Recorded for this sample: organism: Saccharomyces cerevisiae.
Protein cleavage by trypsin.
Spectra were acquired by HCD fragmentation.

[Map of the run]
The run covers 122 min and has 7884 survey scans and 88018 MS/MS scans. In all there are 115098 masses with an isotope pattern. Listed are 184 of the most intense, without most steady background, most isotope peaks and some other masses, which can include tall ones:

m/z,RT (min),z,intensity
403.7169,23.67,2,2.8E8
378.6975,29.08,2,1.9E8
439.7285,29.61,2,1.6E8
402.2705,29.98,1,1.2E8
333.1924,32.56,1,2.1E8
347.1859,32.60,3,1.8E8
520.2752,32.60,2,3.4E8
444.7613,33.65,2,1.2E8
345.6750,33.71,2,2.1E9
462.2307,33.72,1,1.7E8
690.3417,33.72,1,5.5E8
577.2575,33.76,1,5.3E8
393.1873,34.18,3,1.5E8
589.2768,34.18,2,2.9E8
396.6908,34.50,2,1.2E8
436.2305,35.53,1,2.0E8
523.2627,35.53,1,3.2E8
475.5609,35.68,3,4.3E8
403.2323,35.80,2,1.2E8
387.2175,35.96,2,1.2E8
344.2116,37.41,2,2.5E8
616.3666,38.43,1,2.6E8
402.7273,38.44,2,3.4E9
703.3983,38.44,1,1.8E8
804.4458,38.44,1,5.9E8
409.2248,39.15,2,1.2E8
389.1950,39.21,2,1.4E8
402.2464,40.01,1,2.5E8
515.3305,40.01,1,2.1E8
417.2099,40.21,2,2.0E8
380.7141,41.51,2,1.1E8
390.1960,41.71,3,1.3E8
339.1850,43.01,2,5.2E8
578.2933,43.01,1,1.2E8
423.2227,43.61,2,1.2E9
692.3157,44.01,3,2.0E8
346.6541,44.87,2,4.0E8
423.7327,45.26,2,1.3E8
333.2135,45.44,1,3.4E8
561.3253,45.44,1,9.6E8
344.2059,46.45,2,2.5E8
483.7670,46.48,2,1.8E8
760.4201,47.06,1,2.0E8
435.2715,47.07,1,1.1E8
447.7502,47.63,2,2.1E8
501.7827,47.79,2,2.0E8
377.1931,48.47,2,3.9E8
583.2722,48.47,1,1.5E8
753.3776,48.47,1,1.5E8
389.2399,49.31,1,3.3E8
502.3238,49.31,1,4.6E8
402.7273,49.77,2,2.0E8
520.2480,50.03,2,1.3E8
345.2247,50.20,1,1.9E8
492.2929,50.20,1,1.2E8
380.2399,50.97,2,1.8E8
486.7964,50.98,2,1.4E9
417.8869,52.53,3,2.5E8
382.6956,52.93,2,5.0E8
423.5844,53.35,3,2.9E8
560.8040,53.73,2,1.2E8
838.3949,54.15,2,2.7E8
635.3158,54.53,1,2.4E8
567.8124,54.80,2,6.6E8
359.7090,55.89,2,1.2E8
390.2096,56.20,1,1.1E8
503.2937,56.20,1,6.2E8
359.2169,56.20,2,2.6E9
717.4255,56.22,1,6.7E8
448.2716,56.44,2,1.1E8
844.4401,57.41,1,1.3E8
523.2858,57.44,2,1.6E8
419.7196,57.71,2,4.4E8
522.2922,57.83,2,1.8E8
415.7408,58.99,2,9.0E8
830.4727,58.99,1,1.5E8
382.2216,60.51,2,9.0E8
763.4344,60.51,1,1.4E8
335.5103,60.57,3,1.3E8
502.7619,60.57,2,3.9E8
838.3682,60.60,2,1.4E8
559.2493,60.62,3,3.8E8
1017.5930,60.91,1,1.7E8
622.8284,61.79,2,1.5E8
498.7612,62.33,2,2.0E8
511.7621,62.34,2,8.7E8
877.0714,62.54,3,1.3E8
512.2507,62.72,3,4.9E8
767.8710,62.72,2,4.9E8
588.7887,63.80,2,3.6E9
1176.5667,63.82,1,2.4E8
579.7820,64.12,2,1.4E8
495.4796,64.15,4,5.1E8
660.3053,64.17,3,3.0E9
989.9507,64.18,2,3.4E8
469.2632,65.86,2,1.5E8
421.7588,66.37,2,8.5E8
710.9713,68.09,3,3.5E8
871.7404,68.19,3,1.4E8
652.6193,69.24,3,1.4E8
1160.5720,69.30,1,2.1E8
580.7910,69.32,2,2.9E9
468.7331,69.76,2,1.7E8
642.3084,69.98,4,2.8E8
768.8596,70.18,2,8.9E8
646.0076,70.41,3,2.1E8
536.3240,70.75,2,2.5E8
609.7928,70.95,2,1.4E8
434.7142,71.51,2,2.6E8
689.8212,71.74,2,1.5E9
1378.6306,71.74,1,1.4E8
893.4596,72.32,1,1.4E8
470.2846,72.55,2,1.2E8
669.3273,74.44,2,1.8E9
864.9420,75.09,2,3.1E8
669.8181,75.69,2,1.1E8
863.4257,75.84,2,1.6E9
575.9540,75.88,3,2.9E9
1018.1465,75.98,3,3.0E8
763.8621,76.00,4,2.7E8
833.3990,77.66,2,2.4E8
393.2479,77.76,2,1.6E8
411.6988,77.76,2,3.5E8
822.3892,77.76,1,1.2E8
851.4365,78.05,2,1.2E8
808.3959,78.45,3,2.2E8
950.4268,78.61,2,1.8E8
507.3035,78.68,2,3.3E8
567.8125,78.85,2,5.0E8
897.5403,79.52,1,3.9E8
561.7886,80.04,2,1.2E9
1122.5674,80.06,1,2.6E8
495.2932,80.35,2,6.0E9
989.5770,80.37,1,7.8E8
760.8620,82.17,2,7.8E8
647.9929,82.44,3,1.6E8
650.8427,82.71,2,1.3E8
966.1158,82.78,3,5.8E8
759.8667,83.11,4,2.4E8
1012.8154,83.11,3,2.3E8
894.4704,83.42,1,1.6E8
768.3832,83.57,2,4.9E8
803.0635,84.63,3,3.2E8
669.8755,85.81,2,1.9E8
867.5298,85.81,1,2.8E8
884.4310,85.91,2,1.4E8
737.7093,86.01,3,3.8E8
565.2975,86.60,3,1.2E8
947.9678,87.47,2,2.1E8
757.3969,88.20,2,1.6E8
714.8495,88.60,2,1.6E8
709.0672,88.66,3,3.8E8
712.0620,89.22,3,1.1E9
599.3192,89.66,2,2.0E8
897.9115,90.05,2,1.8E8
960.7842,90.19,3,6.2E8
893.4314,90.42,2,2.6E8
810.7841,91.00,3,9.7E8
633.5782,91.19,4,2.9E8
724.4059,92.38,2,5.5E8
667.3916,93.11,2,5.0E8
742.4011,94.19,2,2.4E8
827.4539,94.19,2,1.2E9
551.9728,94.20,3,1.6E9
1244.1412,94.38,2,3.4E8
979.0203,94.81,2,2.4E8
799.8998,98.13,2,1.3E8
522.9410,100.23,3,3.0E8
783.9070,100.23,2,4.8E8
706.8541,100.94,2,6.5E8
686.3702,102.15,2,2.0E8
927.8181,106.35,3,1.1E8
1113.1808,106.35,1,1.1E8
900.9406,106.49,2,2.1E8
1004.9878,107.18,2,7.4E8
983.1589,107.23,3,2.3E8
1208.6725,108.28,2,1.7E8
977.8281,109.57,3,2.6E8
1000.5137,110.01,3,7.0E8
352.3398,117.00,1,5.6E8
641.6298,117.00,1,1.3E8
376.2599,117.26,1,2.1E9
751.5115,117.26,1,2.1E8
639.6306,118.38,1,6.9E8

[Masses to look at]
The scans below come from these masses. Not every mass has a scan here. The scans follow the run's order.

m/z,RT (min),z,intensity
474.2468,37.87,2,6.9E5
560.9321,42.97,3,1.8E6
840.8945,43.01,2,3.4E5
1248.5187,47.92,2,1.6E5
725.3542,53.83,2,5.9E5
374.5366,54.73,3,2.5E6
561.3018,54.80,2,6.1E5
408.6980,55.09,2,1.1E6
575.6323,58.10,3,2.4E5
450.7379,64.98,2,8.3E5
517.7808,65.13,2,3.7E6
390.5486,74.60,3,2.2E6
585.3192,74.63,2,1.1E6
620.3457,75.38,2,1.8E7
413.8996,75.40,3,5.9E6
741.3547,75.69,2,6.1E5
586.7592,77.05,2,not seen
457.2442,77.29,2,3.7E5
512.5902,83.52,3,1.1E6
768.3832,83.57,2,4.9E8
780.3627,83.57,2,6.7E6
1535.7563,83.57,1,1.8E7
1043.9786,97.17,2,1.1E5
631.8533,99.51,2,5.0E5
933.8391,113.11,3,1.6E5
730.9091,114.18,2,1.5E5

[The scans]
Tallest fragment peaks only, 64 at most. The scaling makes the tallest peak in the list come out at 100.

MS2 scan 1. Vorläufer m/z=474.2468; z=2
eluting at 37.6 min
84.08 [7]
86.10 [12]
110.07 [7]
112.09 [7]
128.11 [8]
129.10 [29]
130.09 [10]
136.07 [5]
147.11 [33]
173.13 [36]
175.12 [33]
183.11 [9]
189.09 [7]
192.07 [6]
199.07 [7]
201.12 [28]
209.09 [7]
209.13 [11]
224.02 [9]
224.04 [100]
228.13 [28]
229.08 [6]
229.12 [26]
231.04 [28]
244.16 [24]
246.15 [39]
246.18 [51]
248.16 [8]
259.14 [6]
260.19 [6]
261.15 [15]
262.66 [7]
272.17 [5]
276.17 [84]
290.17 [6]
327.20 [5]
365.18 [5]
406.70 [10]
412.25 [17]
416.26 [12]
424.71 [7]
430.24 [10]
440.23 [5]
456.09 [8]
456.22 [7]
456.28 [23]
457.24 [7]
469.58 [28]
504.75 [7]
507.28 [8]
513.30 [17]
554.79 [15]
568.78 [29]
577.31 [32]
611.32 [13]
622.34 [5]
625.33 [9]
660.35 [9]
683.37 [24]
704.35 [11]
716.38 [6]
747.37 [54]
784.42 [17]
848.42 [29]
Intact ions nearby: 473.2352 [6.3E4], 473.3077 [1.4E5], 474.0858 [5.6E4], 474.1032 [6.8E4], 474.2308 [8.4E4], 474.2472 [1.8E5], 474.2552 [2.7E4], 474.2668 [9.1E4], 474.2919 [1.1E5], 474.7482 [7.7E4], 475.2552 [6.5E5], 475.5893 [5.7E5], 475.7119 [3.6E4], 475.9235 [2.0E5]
First choice: VTSM(+15.99)TPAPK
Certainty: almost certain, 99%
Identified fragments:
84.08 imm K-NH3
129.10 y1-H2O
130.09 y1-NH3
147.11 y1
173.13 a2
183.11 b2-H2O
201.12 b2
244.16 y2
365.18 y7-H2O^2
412.25 y4
424.71 y8^2
513.30 y5
660.35 y6
683.37 y7-CH4SO
747.37 y7
784.42 y8-CH4SO
848.42 y8

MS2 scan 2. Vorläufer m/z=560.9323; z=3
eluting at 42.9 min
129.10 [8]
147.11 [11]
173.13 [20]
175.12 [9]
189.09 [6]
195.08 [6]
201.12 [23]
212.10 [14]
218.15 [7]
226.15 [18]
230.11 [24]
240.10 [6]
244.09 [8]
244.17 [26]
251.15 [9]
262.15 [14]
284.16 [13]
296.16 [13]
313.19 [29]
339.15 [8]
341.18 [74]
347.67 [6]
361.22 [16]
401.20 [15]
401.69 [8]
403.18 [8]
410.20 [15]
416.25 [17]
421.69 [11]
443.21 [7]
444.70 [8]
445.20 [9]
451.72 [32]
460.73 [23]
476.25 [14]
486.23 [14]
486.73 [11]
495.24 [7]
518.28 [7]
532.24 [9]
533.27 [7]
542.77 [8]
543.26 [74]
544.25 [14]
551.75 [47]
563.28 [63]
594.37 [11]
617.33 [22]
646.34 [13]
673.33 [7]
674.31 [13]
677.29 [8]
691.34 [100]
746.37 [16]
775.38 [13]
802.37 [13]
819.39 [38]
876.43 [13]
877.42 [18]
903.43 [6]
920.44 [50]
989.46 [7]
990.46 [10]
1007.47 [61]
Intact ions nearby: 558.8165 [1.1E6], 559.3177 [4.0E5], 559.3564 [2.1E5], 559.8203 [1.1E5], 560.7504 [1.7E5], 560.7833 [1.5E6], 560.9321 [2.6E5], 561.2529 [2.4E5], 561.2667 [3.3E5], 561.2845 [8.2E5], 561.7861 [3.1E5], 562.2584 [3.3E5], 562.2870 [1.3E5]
First choice: LHHSSDQTEQELEK
Certainty: highly likely, 90%
Identified fragments:
129.10 y1-H2O
147.11 y1
251.15 b2
339.15 b6^2
403.18 b7^2
444.70 b8-H2O^2
445.20 b8-NH3^2
518.28 y4
551.75 y9-NH3^2
646.34 y5
677.29 b6
775.38 y6
876.43 y7
Probably co-isolated: ISTQQSDVSR (2+), giving y1 175.12, b2 201.12, y2 262.15, y3 361.22, y4 476.25, y5 563.28, y6 691.34, y7 819.39, y8 920.44, y9 1007.47

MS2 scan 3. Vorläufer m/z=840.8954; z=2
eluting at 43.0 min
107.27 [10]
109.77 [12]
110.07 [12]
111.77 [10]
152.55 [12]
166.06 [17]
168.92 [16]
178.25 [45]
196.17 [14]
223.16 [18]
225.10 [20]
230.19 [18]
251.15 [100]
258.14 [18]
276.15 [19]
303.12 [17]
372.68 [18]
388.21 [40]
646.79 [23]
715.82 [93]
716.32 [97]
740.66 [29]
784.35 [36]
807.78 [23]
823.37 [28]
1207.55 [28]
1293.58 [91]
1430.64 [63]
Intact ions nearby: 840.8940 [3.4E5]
First choice: LHHSSDQTEQELEK
Certainty: highly likely, 90%
Identified fragments:
110.07 imm H
223.16 a2
251.15 b2
258.14 y2-H2O
276.15 y2
388.21 b3
715.82 y12^2
716.32 y12^2 13C
784.35 y13^2
1293.58 y11
1430.64 y12

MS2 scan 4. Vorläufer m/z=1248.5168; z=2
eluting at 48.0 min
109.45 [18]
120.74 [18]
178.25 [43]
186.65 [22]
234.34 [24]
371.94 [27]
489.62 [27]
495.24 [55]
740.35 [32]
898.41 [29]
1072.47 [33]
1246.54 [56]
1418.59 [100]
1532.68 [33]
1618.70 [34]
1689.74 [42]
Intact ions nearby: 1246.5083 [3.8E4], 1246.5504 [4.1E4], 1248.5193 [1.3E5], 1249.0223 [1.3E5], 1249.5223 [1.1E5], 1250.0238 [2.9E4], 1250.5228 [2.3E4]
First choice: SSC[+71.0371]SEQNASLGDSSSSASSSASSSSK
Certainty: highly likely, 90%
Identified fragments:
495.24 y5
740.35 y8
898.41 y10
1072.47 y12
1246.54 y14
1418.59 y16
1618.70 y18
1689.74 y19

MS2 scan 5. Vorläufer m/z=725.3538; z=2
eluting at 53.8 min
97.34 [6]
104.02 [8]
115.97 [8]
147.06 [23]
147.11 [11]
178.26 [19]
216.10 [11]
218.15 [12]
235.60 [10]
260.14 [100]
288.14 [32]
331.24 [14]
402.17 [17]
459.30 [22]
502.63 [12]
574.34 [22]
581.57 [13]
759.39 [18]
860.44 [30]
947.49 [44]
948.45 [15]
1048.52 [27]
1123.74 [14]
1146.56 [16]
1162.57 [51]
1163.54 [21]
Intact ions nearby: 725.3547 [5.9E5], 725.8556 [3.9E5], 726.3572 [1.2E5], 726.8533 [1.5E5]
First choice: C[+71.0371]LNTSTNAN[+0.9840]GAIAK
Certainty: more likely than not, 80%
Lower-ranked matches: C[+71.0371]LNTSTN[+0.9840]ANGAIAK (less likely, 5%)
These differ only in where the modification sits.
Identified fragments for the first candidate:
147.06 a1
147.11 y1
216.10 internal NT
218.15 y2
260.14 a2
288.14 b2
331.24 y3
459.30 y5
759.39 y8
860.44 y9
947.49 y10
1048.52 y11
1162.57 y12

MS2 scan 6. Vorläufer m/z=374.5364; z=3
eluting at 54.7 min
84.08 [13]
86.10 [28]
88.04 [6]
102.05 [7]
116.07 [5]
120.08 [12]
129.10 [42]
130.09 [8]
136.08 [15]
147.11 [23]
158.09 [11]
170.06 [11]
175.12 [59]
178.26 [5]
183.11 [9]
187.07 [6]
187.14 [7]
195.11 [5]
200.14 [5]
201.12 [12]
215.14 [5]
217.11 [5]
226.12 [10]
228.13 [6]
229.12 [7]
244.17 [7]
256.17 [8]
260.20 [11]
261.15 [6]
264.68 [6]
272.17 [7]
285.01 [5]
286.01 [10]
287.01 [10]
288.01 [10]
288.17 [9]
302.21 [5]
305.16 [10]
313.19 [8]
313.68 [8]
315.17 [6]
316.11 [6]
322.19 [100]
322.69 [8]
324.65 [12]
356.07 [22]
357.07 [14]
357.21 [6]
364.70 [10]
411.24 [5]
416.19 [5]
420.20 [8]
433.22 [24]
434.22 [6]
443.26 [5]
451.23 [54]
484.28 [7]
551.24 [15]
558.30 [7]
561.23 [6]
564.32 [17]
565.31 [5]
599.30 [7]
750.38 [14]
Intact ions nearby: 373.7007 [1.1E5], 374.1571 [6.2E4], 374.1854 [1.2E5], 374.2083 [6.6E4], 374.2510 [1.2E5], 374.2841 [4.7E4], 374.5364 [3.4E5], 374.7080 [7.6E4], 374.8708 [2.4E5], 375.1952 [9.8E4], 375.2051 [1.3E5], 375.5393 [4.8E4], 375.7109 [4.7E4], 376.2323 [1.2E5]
First choice: DKKGELEFR
Certainty: almost certain, 99%
Identified fragments:
84.08 imm K-NH3
86.10 imm L/I
88.04 a1
102.05 imm E
120.08 imm F
158.09 y1-NH3
175.12 y1
187.07 internal GE
217.11 y3-H2O^2
226.12 y3^2
305.16 y2-NH3
322.19 y2
433.22 y3-H2O
443.26 internal KKGE
451.23 y3
564.32 y4
750.38 y6

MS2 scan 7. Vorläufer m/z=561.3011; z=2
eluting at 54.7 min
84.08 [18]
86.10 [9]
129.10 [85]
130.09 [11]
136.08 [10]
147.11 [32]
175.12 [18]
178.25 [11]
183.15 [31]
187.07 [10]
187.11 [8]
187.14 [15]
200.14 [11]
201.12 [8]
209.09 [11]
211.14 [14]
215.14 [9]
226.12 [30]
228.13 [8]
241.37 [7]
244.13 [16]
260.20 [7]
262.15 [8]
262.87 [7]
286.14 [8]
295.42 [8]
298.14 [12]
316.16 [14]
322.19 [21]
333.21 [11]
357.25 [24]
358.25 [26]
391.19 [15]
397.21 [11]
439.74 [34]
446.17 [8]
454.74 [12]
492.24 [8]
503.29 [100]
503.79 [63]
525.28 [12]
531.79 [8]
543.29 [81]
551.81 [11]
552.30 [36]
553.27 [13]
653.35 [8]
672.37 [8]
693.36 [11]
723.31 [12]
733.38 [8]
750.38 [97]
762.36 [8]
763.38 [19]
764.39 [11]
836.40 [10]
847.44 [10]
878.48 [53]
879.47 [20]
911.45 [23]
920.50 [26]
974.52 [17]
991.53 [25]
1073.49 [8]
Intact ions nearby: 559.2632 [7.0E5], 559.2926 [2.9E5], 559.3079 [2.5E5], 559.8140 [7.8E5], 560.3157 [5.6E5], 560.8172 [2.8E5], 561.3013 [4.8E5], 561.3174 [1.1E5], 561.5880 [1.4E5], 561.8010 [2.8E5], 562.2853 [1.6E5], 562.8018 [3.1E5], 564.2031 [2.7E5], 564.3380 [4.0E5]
Same neutral mass as scan 6, at another charge and at about the same time. Shared peaks include scan 6's y1, y2 and y6.
First choice: DKKGELEFR
Certainty: almost certain, 98%
Identified fragments:
84.08 imm K-NH3
86.10 imm L/I
175.12 y1
226.12 b2-H2O
244.13 b2
322.19 y2
439.74 y7^2
503.79 y8^2
552.30 prec-H2O^2
693.36 y5
750.38 y6
878.48 y7

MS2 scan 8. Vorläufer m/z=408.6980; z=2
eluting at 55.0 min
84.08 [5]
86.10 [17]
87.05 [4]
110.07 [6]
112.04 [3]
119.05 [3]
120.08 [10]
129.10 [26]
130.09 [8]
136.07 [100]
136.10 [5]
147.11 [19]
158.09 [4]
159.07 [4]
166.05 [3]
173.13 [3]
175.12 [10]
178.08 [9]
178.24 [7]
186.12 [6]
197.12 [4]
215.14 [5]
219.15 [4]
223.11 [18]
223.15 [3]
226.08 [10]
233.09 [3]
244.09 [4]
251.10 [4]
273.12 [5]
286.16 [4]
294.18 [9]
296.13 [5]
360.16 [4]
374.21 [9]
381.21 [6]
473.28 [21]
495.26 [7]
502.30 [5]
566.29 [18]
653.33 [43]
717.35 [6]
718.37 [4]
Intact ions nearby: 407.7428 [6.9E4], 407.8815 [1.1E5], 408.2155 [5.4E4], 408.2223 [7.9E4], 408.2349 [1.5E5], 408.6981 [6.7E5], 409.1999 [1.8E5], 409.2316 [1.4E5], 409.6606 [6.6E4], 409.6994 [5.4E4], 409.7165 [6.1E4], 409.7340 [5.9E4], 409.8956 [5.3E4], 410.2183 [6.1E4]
First choice: YSANSFK
Certainty: almost certain, 99%
Identified fragments:
84.08 imm K-NH3
87.05 imm N
120.08 imm F
129.10 y1-H2O
130.09 y1-NH3
136.07 imm Y
147.11 y1
159.07 internal SA
223.11 a2
233.09 b2-H2O
251.10 b2
294.18 y2
381.21 y3
495.26 y4
566.29 y5
653.33 y6

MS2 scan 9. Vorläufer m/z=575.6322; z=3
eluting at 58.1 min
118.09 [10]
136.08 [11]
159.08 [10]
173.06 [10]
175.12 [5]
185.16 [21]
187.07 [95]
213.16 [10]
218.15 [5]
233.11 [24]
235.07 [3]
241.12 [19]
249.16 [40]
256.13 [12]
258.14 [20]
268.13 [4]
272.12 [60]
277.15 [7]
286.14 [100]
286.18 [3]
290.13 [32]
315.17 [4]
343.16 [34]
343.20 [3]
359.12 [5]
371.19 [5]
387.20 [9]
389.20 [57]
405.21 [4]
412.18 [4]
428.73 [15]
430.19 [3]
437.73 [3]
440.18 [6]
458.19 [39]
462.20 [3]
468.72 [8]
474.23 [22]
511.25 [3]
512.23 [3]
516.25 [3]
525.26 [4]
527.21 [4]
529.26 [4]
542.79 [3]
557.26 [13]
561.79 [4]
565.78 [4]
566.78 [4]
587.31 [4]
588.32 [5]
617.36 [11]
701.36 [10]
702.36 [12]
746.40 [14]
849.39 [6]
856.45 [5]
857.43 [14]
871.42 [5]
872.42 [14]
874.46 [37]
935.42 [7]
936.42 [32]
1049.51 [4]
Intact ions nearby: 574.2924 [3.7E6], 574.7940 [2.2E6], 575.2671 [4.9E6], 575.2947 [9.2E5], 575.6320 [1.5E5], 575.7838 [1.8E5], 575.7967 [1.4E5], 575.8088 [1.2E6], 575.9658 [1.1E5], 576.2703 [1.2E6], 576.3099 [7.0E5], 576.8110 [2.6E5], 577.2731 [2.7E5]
First choice: KEDSISEFLSQARSK
Certainty: less likely, 35%
Identified fragments:
241.12 b2-NH3
258.14 b2
468.72 b8^2
516.25 b9-H2O^2
525.26 b9^2
936.42 b8
1049.51 b9
Probably co-isolated: VLSM(+15.99)NISPDR (2+), giving y1 175.12, b2 213.16, y3 387.20, y4 474.23, y5 587.31, y6 701.36, y8 935.42

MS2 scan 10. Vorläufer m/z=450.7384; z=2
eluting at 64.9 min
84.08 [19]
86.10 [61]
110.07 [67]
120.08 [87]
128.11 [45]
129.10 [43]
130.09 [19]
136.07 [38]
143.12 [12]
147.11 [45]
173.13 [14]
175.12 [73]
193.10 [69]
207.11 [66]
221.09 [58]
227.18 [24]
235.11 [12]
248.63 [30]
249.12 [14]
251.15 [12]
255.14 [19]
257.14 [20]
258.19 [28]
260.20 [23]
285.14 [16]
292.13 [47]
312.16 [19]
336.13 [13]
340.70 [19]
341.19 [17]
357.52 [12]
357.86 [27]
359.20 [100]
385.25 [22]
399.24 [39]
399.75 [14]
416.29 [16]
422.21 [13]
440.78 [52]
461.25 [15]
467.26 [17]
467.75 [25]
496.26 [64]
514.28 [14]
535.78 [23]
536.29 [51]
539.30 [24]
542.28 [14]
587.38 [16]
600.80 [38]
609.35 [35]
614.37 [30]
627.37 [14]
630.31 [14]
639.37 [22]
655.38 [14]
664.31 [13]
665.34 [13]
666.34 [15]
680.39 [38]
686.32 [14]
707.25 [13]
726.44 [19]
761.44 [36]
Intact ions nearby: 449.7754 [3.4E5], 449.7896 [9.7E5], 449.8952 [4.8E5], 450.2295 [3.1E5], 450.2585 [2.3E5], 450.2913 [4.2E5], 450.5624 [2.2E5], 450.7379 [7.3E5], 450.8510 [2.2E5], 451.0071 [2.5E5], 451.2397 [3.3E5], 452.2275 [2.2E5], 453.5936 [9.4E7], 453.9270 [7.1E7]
First choice: GYALHPSR
Certainty: highly likely, 95%
Identified fragments:
86.10 imm L/I
110.07 imm H
136.07 imm Y
175.12 y1
193.10 a2
221.09 b2
248.63 y4^2
292.13 b3
340.70 y6^2
341.19 y3-H2O
359.20 y3
496.26 y4
542.28 b5
609.35 y5
680.39 y6

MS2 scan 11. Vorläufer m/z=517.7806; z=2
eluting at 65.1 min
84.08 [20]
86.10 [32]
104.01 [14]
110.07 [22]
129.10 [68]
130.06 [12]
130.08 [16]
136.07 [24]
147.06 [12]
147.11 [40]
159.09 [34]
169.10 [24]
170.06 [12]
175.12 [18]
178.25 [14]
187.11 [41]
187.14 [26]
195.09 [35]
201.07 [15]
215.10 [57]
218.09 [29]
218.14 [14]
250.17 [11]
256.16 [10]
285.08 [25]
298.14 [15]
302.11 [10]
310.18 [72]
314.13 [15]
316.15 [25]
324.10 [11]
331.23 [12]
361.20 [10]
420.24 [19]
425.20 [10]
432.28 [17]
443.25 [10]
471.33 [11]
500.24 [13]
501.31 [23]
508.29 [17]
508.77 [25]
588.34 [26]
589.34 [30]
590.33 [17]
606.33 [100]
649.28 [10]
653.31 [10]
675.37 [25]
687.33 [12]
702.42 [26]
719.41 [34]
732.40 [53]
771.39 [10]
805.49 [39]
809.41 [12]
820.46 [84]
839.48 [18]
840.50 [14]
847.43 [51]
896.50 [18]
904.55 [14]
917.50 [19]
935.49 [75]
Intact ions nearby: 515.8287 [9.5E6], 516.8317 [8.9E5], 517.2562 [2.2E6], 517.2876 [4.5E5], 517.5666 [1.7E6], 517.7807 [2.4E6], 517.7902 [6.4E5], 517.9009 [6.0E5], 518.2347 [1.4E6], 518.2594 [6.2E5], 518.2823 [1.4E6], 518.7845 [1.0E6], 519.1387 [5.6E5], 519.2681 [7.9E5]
First choice: VDTIC[+71.0371]TIAK
Certainty: highly likely, 90%
Identified fragments:
84.08 imm K-NH3
86.10 imm L/I
129.10 y1-H2O
130.08 y1-NH3
147.11 y1
187.11 a2
215.10 b2
298.14 b3-H2O
316.15 b3
331.23 y3
432.28 y4
508.77 prec-H2O^2
606.33 y5
719.41 y6
820.46 y7
935.49 y8

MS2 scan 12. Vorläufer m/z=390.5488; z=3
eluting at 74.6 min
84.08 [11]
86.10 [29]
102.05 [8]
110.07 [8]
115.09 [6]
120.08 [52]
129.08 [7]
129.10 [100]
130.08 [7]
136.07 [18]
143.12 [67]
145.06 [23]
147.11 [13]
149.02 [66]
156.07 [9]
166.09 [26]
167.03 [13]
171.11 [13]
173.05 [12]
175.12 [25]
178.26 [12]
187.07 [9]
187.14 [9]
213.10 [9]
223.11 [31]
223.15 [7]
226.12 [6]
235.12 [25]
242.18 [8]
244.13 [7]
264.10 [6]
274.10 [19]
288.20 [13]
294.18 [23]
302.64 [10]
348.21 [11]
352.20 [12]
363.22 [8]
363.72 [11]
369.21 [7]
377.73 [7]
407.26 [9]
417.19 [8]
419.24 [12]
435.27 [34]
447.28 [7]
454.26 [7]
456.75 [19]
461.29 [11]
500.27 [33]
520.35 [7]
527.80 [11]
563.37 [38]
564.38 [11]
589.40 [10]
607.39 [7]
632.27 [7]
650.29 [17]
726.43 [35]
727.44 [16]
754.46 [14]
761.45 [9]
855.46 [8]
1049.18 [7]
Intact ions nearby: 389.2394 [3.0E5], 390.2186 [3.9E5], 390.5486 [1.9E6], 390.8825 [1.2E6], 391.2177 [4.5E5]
First choice: GLSGEYKFLR
Certainty: almost certain, 99%
Identified fragments:
84.08 imm K-NH3
86.10 imm L/I
102.05 imm E
120.08 imm F
136.07 imm Y
143.12 a2
171.11 b2
175.12 y1
274.10 internal SGE
288.20 y2
363.72 y5^2
419.24 y6-H2O^2
435.27 y3
456.75 y7^2
500.27 y8^2
563.37 y4
726.43 y5
855.46 y6

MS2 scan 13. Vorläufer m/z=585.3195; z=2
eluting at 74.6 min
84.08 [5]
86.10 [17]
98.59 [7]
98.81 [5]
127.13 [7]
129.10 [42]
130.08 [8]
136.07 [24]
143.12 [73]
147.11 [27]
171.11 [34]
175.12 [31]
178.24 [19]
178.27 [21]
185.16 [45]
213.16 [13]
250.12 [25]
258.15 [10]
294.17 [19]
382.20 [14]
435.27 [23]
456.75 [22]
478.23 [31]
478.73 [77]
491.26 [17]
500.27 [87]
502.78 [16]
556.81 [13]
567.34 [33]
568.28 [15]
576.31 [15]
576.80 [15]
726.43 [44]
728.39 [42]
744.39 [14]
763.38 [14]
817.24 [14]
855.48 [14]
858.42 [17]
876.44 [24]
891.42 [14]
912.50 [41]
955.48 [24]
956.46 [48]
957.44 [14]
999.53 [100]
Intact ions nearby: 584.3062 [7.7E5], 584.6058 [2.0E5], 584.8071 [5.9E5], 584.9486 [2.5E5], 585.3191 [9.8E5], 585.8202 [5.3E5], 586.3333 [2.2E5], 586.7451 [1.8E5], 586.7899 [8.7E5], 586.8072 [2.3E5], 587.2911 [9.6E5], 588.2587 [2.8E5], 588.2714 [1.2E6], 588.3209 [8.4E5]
Same neutral mass as scan 12, in a different charge state and at about the same time. The peaks in common include that scan's b2, y1, y3, y5, y6, y7^2 and y8^2.
First choice: GLSGEYKFLR
Certainty: almost certain, 99%
Identified fragments:
84.08 imm K-NH3
86.10 imm L/I
136.07 imm Y
143.12 a2
171.11 b2
175.12 y1
258.15 b3
435.27 y3
456.75 y7^2
478.23 internal GEYK
491.26 y8-H2O^2
500.27 y8^2
556.81 y9^2
568.28 internal EYKF
576.31 prec-H2O^2
576.80 prec-NH3^2
726.43 y5
855.48 y6
912.50 y7
999.53 y8

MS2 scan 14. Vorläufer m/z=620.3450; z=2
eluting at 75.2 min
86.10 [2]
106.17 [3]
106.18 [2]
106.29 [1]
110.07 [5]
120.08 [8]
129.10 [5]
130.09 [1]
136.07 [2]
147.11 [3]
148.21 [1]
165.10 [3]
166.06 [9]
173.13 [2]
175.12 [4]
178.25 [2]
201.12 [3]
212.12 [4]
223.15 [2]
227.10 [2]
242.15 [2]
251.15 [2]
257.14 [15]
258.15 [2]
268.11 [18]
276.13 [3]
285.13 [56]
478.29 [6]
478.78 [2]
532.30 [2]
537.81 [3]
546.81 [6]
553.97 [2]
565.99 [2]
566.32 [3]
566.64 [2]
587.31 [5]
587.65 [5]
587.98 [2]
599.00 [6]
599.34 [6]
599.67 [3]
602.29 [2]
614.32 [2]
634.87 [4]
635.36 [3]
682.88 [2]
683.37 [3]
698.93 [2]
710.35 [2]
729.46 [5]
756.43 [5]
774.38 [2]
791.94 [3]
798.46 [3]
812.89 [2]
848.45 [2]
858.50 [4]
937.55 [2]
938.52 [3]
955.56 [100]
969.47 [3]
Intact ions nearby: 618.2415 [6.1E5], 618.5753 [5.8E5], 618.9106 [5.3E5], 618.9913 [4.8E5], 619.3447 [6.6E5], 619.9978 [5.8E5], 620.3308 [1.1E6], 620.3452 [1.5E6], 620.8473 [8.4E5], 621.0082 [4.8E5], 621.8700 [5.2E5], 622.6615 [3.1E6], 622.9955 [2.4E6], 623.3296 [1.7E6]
First choice: FHPESQLLLR
Certainty: almost certain, 98%
Identified fragments:
86.10 imm L/I
110.07 imm H
120.08 imm F
175.12 y1
227.10 internal PE
242.15 internal QL
257.14 a2
285.13 b2
478.29 y8^2
537.81 y9-H2O^2
546.81 y9^2
729.46 y6
858.50 y7
937.55 y8-H2O
938.52 y8-NH3
955.56 y8

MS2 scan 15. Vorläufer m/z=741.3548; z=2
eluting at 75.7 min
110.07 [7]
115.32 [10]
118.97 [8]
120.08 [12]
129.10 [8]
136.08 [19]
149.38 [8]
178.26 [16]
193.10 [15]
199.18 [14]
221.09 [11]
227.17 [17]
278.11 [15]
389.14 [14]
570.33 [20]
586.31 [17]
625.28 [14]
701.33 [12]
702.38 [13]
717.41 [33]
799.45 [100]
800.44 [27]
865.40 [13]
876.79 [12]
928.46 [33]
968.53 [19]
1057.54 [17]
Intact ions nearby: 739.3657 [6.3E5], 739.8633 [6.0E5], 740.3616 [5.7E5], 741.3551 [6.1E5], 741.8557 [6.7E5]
First choice: GYGFEEPSAIQQR
Certainty: highly likely, 90%
Identified fragments:
120.08 imm F
136.08 imm Y
193.10 a2
221.09 b2
278.11 b3
702.38 y6
799.45 y7
1057.54 y9

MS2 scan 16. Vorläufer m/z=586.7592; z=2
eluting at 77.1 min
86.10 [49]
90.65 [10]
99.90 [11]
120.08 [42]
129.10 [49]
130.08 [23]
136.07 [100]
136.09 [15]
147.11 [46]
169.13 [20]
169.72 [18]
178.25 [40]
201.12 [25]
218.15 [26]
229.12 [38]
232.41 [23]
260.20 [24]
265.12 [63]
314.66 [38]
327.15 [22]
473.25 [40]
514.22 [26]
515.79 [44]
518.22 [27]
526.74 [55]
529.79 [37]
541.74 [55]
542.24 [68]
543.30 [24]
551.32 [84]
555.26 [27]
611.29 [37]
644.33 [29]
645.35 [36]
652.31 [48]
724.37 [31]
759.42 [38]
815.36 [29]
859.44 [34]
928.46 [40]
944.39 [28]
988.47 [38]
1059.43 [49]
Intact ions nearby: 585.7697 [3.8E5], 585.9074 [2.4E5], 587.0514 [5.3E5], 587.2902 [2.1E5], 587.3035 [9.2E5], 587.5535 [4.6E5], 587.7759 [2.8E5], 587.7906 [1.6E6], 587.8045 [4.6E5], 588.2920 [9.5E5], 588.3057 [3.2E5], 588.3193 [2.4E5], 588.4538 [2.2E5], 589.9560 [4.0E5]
First choice: IDEYGDDFAK
Certainty: almost certain, 99%
Identified fragments:
86.10 imm L/I
120.08 imm F
129.10 y1-H2O
130.08 y1-NH3
136.07 imm Y
147.11 y1
201.12 a2
218.15 y2
229.12 b2
652.31 y6
815.36 y7
944.39 y8
1059.43 y9

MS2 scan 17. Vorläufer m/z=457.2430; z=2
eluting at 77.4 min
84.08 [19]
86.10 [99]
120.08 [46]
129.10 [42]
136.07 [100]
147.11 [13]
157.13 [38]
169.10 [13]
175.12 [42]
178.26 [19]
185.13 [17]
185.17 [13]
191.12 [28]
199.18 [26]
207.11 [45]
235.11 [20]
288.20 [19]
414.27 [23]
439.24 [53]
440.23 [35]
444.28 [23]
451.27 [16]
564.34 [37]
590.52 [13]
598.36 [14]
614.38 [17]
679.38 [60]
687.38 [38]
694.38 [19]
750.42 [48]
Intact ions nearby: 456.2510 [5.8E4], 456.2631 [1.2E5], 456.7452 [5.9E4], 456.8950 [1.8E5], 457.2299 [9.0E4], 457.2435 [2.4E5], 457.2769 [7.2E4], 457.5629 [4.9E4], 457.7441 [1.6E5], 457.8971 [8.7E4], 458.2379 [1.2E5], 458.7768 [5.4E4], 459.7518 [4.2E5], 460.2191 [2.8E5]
First choice: YADLLYR
Certainty: almost certain, 98%
Identified fragments:
86.10 imm L/I
136.07 imm Y
175.12 y1
207.11 a2
235.11 b2
451.27 y3
564.34 y4
679.38 y5
750.42 y6

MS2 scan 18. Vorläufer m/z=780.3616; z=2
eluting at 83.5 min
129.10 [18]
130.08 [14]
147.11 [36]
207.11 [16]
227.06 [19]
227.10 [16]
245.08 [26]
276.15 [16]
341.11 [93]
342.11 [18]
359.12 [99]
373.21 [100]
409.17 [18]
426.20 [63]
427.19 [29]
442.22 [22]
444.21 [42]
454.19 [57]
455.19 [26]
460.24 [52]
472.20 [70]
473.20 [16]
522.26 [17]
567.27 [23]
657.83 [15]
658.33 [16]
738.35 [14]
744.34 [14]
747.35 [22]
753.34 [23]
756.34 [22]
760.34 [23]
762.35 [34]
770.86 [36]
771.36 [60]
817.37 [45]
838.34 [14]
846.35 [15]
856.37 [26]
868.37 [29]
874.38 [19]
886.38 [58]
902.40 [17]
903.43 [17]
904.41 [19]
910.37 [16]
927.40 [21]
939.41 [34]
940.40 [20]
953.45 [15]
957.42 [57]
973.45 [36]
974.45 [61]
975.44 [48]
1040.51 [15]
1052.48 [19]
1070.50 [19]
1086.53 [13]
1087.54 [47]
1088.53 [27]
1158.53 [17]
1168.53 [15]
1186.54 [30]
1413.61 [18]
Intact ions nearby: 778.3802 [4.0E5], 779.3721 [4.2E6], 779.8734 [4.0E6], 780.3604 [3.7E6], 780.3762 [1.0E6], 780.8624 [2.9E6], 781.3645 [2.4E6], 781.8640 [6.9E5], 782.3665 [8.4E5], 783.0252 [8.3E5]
First choice: unknown

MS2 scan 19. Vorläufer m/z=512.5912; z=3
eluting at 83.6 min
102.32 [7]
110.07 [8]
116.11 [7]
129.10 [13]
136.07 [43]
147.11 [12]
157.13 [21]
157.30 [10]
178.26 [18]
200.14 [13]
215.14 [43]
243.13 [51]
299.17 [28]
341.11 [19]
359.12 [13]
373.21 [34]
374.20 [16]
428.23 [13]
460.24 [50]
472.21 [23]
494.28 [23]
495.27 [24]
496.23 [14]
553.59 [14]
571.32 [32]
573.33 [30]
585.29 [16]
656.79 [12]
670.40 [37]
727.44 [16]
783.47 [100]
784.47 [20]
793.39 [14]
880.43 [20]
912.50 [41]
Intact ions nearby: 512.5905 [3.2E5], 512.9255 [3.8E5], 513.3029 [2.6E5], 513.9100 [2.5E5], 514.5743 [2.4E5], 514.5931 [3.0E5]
First choice: EDNLIASGYLSPEK
Certainty: almost certain, 99%
Identified fragments:
136.07 imm Y
147.11 y1
341.11 b3-H2O
359.12 b3
373.21 y3
460.24 y4
472.21 b4
573.33 y5
585.29 b5
880.43 y8

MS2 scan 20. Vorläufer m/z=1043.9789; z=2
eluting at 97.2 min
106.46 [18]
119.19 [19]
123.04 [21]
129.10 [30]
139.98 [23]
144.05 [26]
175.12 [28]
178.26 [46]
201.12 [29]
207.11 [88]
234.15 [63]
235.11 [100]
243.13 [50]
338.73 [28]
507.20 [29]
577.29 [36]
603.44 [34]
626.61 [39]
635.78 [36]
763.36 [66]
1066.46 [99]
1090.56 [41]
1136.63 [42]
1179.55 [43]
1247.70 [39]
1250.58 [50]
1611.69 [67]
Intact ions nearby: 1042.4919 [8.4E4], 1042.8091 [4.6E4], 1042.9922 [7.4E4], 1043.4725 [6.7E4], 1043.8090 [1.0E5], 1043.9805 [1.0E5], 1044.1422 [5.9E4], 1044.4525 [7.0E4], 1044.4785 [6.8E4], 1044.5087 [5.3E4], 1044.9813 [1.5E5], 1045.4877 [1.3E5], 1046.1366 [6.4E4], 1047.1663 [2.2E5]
First choice: SFIESN(+0.98)GTALSTDWEDVSK
Certainty: highly likely, 90%
Identified fragments:
129.10 y1-H2O
201.12 internal LS
207.11 a2
234.15 y2
235.11 b2
243.13 internal IE
577.29 y5
763.36 y6
1066.46 y9
1179.55 y10
1250.58 y11

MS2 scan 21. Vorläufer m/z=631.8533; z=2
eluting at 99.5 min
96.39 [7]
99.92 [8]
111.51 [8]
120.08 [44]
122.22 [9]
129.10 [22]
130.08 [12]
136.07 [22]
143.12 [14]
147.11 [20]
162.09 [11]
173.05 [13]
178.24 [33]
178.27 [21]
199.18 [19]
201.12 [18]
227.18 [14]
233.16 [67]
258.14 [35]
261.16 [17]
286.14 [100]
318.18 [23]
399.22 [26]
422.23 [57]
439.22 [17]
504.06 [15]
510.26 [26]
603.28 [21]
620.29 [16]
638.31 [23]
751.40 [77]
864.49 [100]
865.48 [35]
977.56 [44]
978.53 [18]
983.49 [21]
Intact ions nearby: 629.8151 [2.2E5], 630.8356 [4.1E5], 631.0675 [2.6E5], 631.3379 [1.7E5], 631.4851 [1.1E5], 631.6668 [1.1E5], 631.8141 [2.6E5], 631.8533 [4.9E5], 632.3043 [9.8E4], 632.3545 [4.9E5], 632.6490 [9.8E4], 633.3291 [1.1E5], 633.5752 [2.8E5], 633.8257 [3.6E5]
First choice: DGLILLQAYEK
Certainty: almost certain, 99%
Identified fragments:
129.10 y1-H2O
130.08 y1-NH3
136.07 imm Y
147.11 y1
173.05 b2
258.14 a3
286.14 b3
399.22 b4
439.22 y3
510.26 y4
638.31 y5
751.40 y6
864.49 y7
977.56 y8

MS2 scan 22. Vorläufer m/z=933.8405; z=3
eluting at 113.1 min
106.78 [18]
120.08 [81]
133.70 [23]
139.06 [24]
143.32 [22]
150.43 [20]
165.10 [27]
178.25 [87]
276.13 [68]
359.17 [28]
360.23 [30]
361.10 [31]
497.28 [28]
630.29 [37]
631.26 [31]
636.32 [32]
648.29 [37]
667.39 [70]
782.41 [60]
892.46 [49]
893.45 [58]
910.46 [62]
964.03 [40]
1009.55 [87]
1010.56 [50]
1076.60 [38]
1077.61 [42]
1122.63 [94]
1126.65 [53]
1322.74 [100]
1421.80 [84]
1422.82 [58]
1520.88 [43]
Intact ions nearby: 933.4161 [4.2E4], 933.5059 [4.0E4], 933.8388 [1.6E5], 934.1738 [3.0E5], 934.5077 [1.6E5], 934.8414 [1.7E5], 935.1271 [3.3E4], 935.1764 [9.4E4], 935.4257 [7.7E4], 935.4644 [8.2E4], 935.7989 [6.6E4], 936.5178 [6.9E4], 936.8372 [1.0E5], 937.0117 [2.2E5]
First choice: GDFQTVLISGFNVVSLLVQN(+0.98)GLHNVK
Certainty: highly likely, 90%
Identified fragments:
120.08 imm F
276.13 internal FQ
360.23 y3
497.28 y4
630.29 b6-H2O
631.26 b6-NH3
648.29 b6
667.39 y6
782.41 y7
893.45 y8-NH3
910.46 y8
1009.55 y9
1076.60 y20^2
1122.63 y10
1322.74 y12
1421.80 y13
1520.88 y14

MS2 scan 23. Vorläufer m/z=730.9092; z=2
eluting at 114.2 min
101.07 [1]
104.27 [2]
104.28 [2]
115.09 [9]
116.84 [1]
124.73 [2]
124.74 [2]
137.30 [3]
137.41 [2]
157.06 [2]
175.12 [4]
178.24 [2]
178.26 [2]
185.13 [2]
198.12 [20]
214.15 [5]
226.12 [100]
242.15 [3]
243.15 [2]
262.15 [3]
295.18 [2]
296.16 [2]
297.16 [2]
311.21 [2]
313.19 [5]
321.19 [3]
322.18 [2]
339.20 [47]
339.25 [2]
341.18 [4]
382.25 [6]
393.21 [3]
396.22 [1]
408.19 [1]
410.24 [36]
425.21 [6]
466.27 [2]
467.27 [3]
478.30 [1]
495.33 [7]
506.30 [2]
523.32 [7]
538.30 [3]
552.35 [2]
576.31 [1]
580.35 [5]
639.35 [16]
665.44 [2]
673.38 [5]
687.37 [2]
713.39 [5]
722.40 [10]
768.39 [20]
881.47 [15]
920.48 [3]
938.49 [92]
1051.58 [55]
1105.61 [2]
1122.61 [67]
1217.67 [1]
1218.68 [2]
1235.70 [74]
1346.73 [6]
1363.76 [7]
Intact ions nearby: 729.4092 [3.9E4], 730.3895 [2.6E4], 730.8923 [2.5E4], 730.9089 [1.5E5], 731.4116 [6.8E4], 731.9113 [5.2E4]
First choice: PQLALGLETLYSR
Certainty: almost certain, 99%
Identified fragments:
101.07 imm Q
175.12 y1
185.13 internal LA
198.12 a2
214.15 internal QL-CO
226.12 b2
242.15 internal QL
262.15 y2
311.21 a3
313.19 internal QLA
321.19 b3-H2O
322.18 b3-NH3
339.20 b3
382.25 a4
393.21 b4-NH3
408.19 y3-NH3
410.24 b4
425.21 y3
495.33 a5
506.30 b5-NH3
523.32 b5
538.30 y4
552.35 a6
580.35 b6
639.35 y5
673.38 y12-H2O^2
722.40 prec-NH3^2
768.39 y6
881.47 y7
920.48 y8-H2O
938.49 y8
1051.58 y9
1122.61 y10
1235.70 y11
1346.73 y12-NH3
1363.76 y12

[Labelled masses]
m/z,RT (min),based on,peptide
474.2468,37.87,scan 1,VTSM(+15.99)TPAPK
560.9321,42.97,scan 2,LHHSSDQTEQELEK
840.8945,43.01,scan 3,LHHSSDQTEQELEK
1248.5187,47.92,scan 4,SSC[+71.0371]SEQNASLGDSSSSASSSASSSSK
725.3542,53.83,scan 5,C[+71.0371]LNTSTNAN[+0.9840]GAIAK (site uncertain)
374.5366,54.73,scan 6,DKKGELEFR
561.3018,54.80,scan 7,DKKGELEFR
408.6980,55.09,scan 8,YSANSFK
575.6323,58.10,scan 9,KEDSISEFLSQARSK (only a guess)
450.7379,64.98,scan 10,GYALHPSR
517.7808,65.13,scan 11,VDTIC[+71.0371]TIAK
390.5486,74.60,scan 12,GLSGEYKFLR
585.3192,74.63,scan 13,GLSGEYKFLR
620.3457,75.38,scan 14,FHPESQLLLR
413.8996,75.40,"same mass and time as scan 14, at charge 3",FHPESQLLLR
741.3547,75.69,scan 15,GYGFEEPSAIQQR
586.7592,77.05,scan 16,IDEYGDDFAK
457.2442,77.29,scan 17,YADLLYR
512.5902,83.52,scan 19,EDNLIASGYLSPEK
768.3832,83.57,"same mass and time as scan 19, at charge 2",EDNLIASGYLSPEK
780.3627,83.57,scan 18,unlabelled
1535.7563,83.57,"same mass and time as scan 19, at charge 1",EDNLIASGYLSPEK
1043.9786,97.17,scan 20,SFIESN(+0.98)GTALSTDWEDVSK
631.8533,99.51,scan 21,DGLILLQAYEK
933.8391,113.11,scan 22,GDFQTVLISGFNVVSLLVQN(+0.98)GLHNVK
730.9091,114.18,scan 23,PQLALGLETLYSR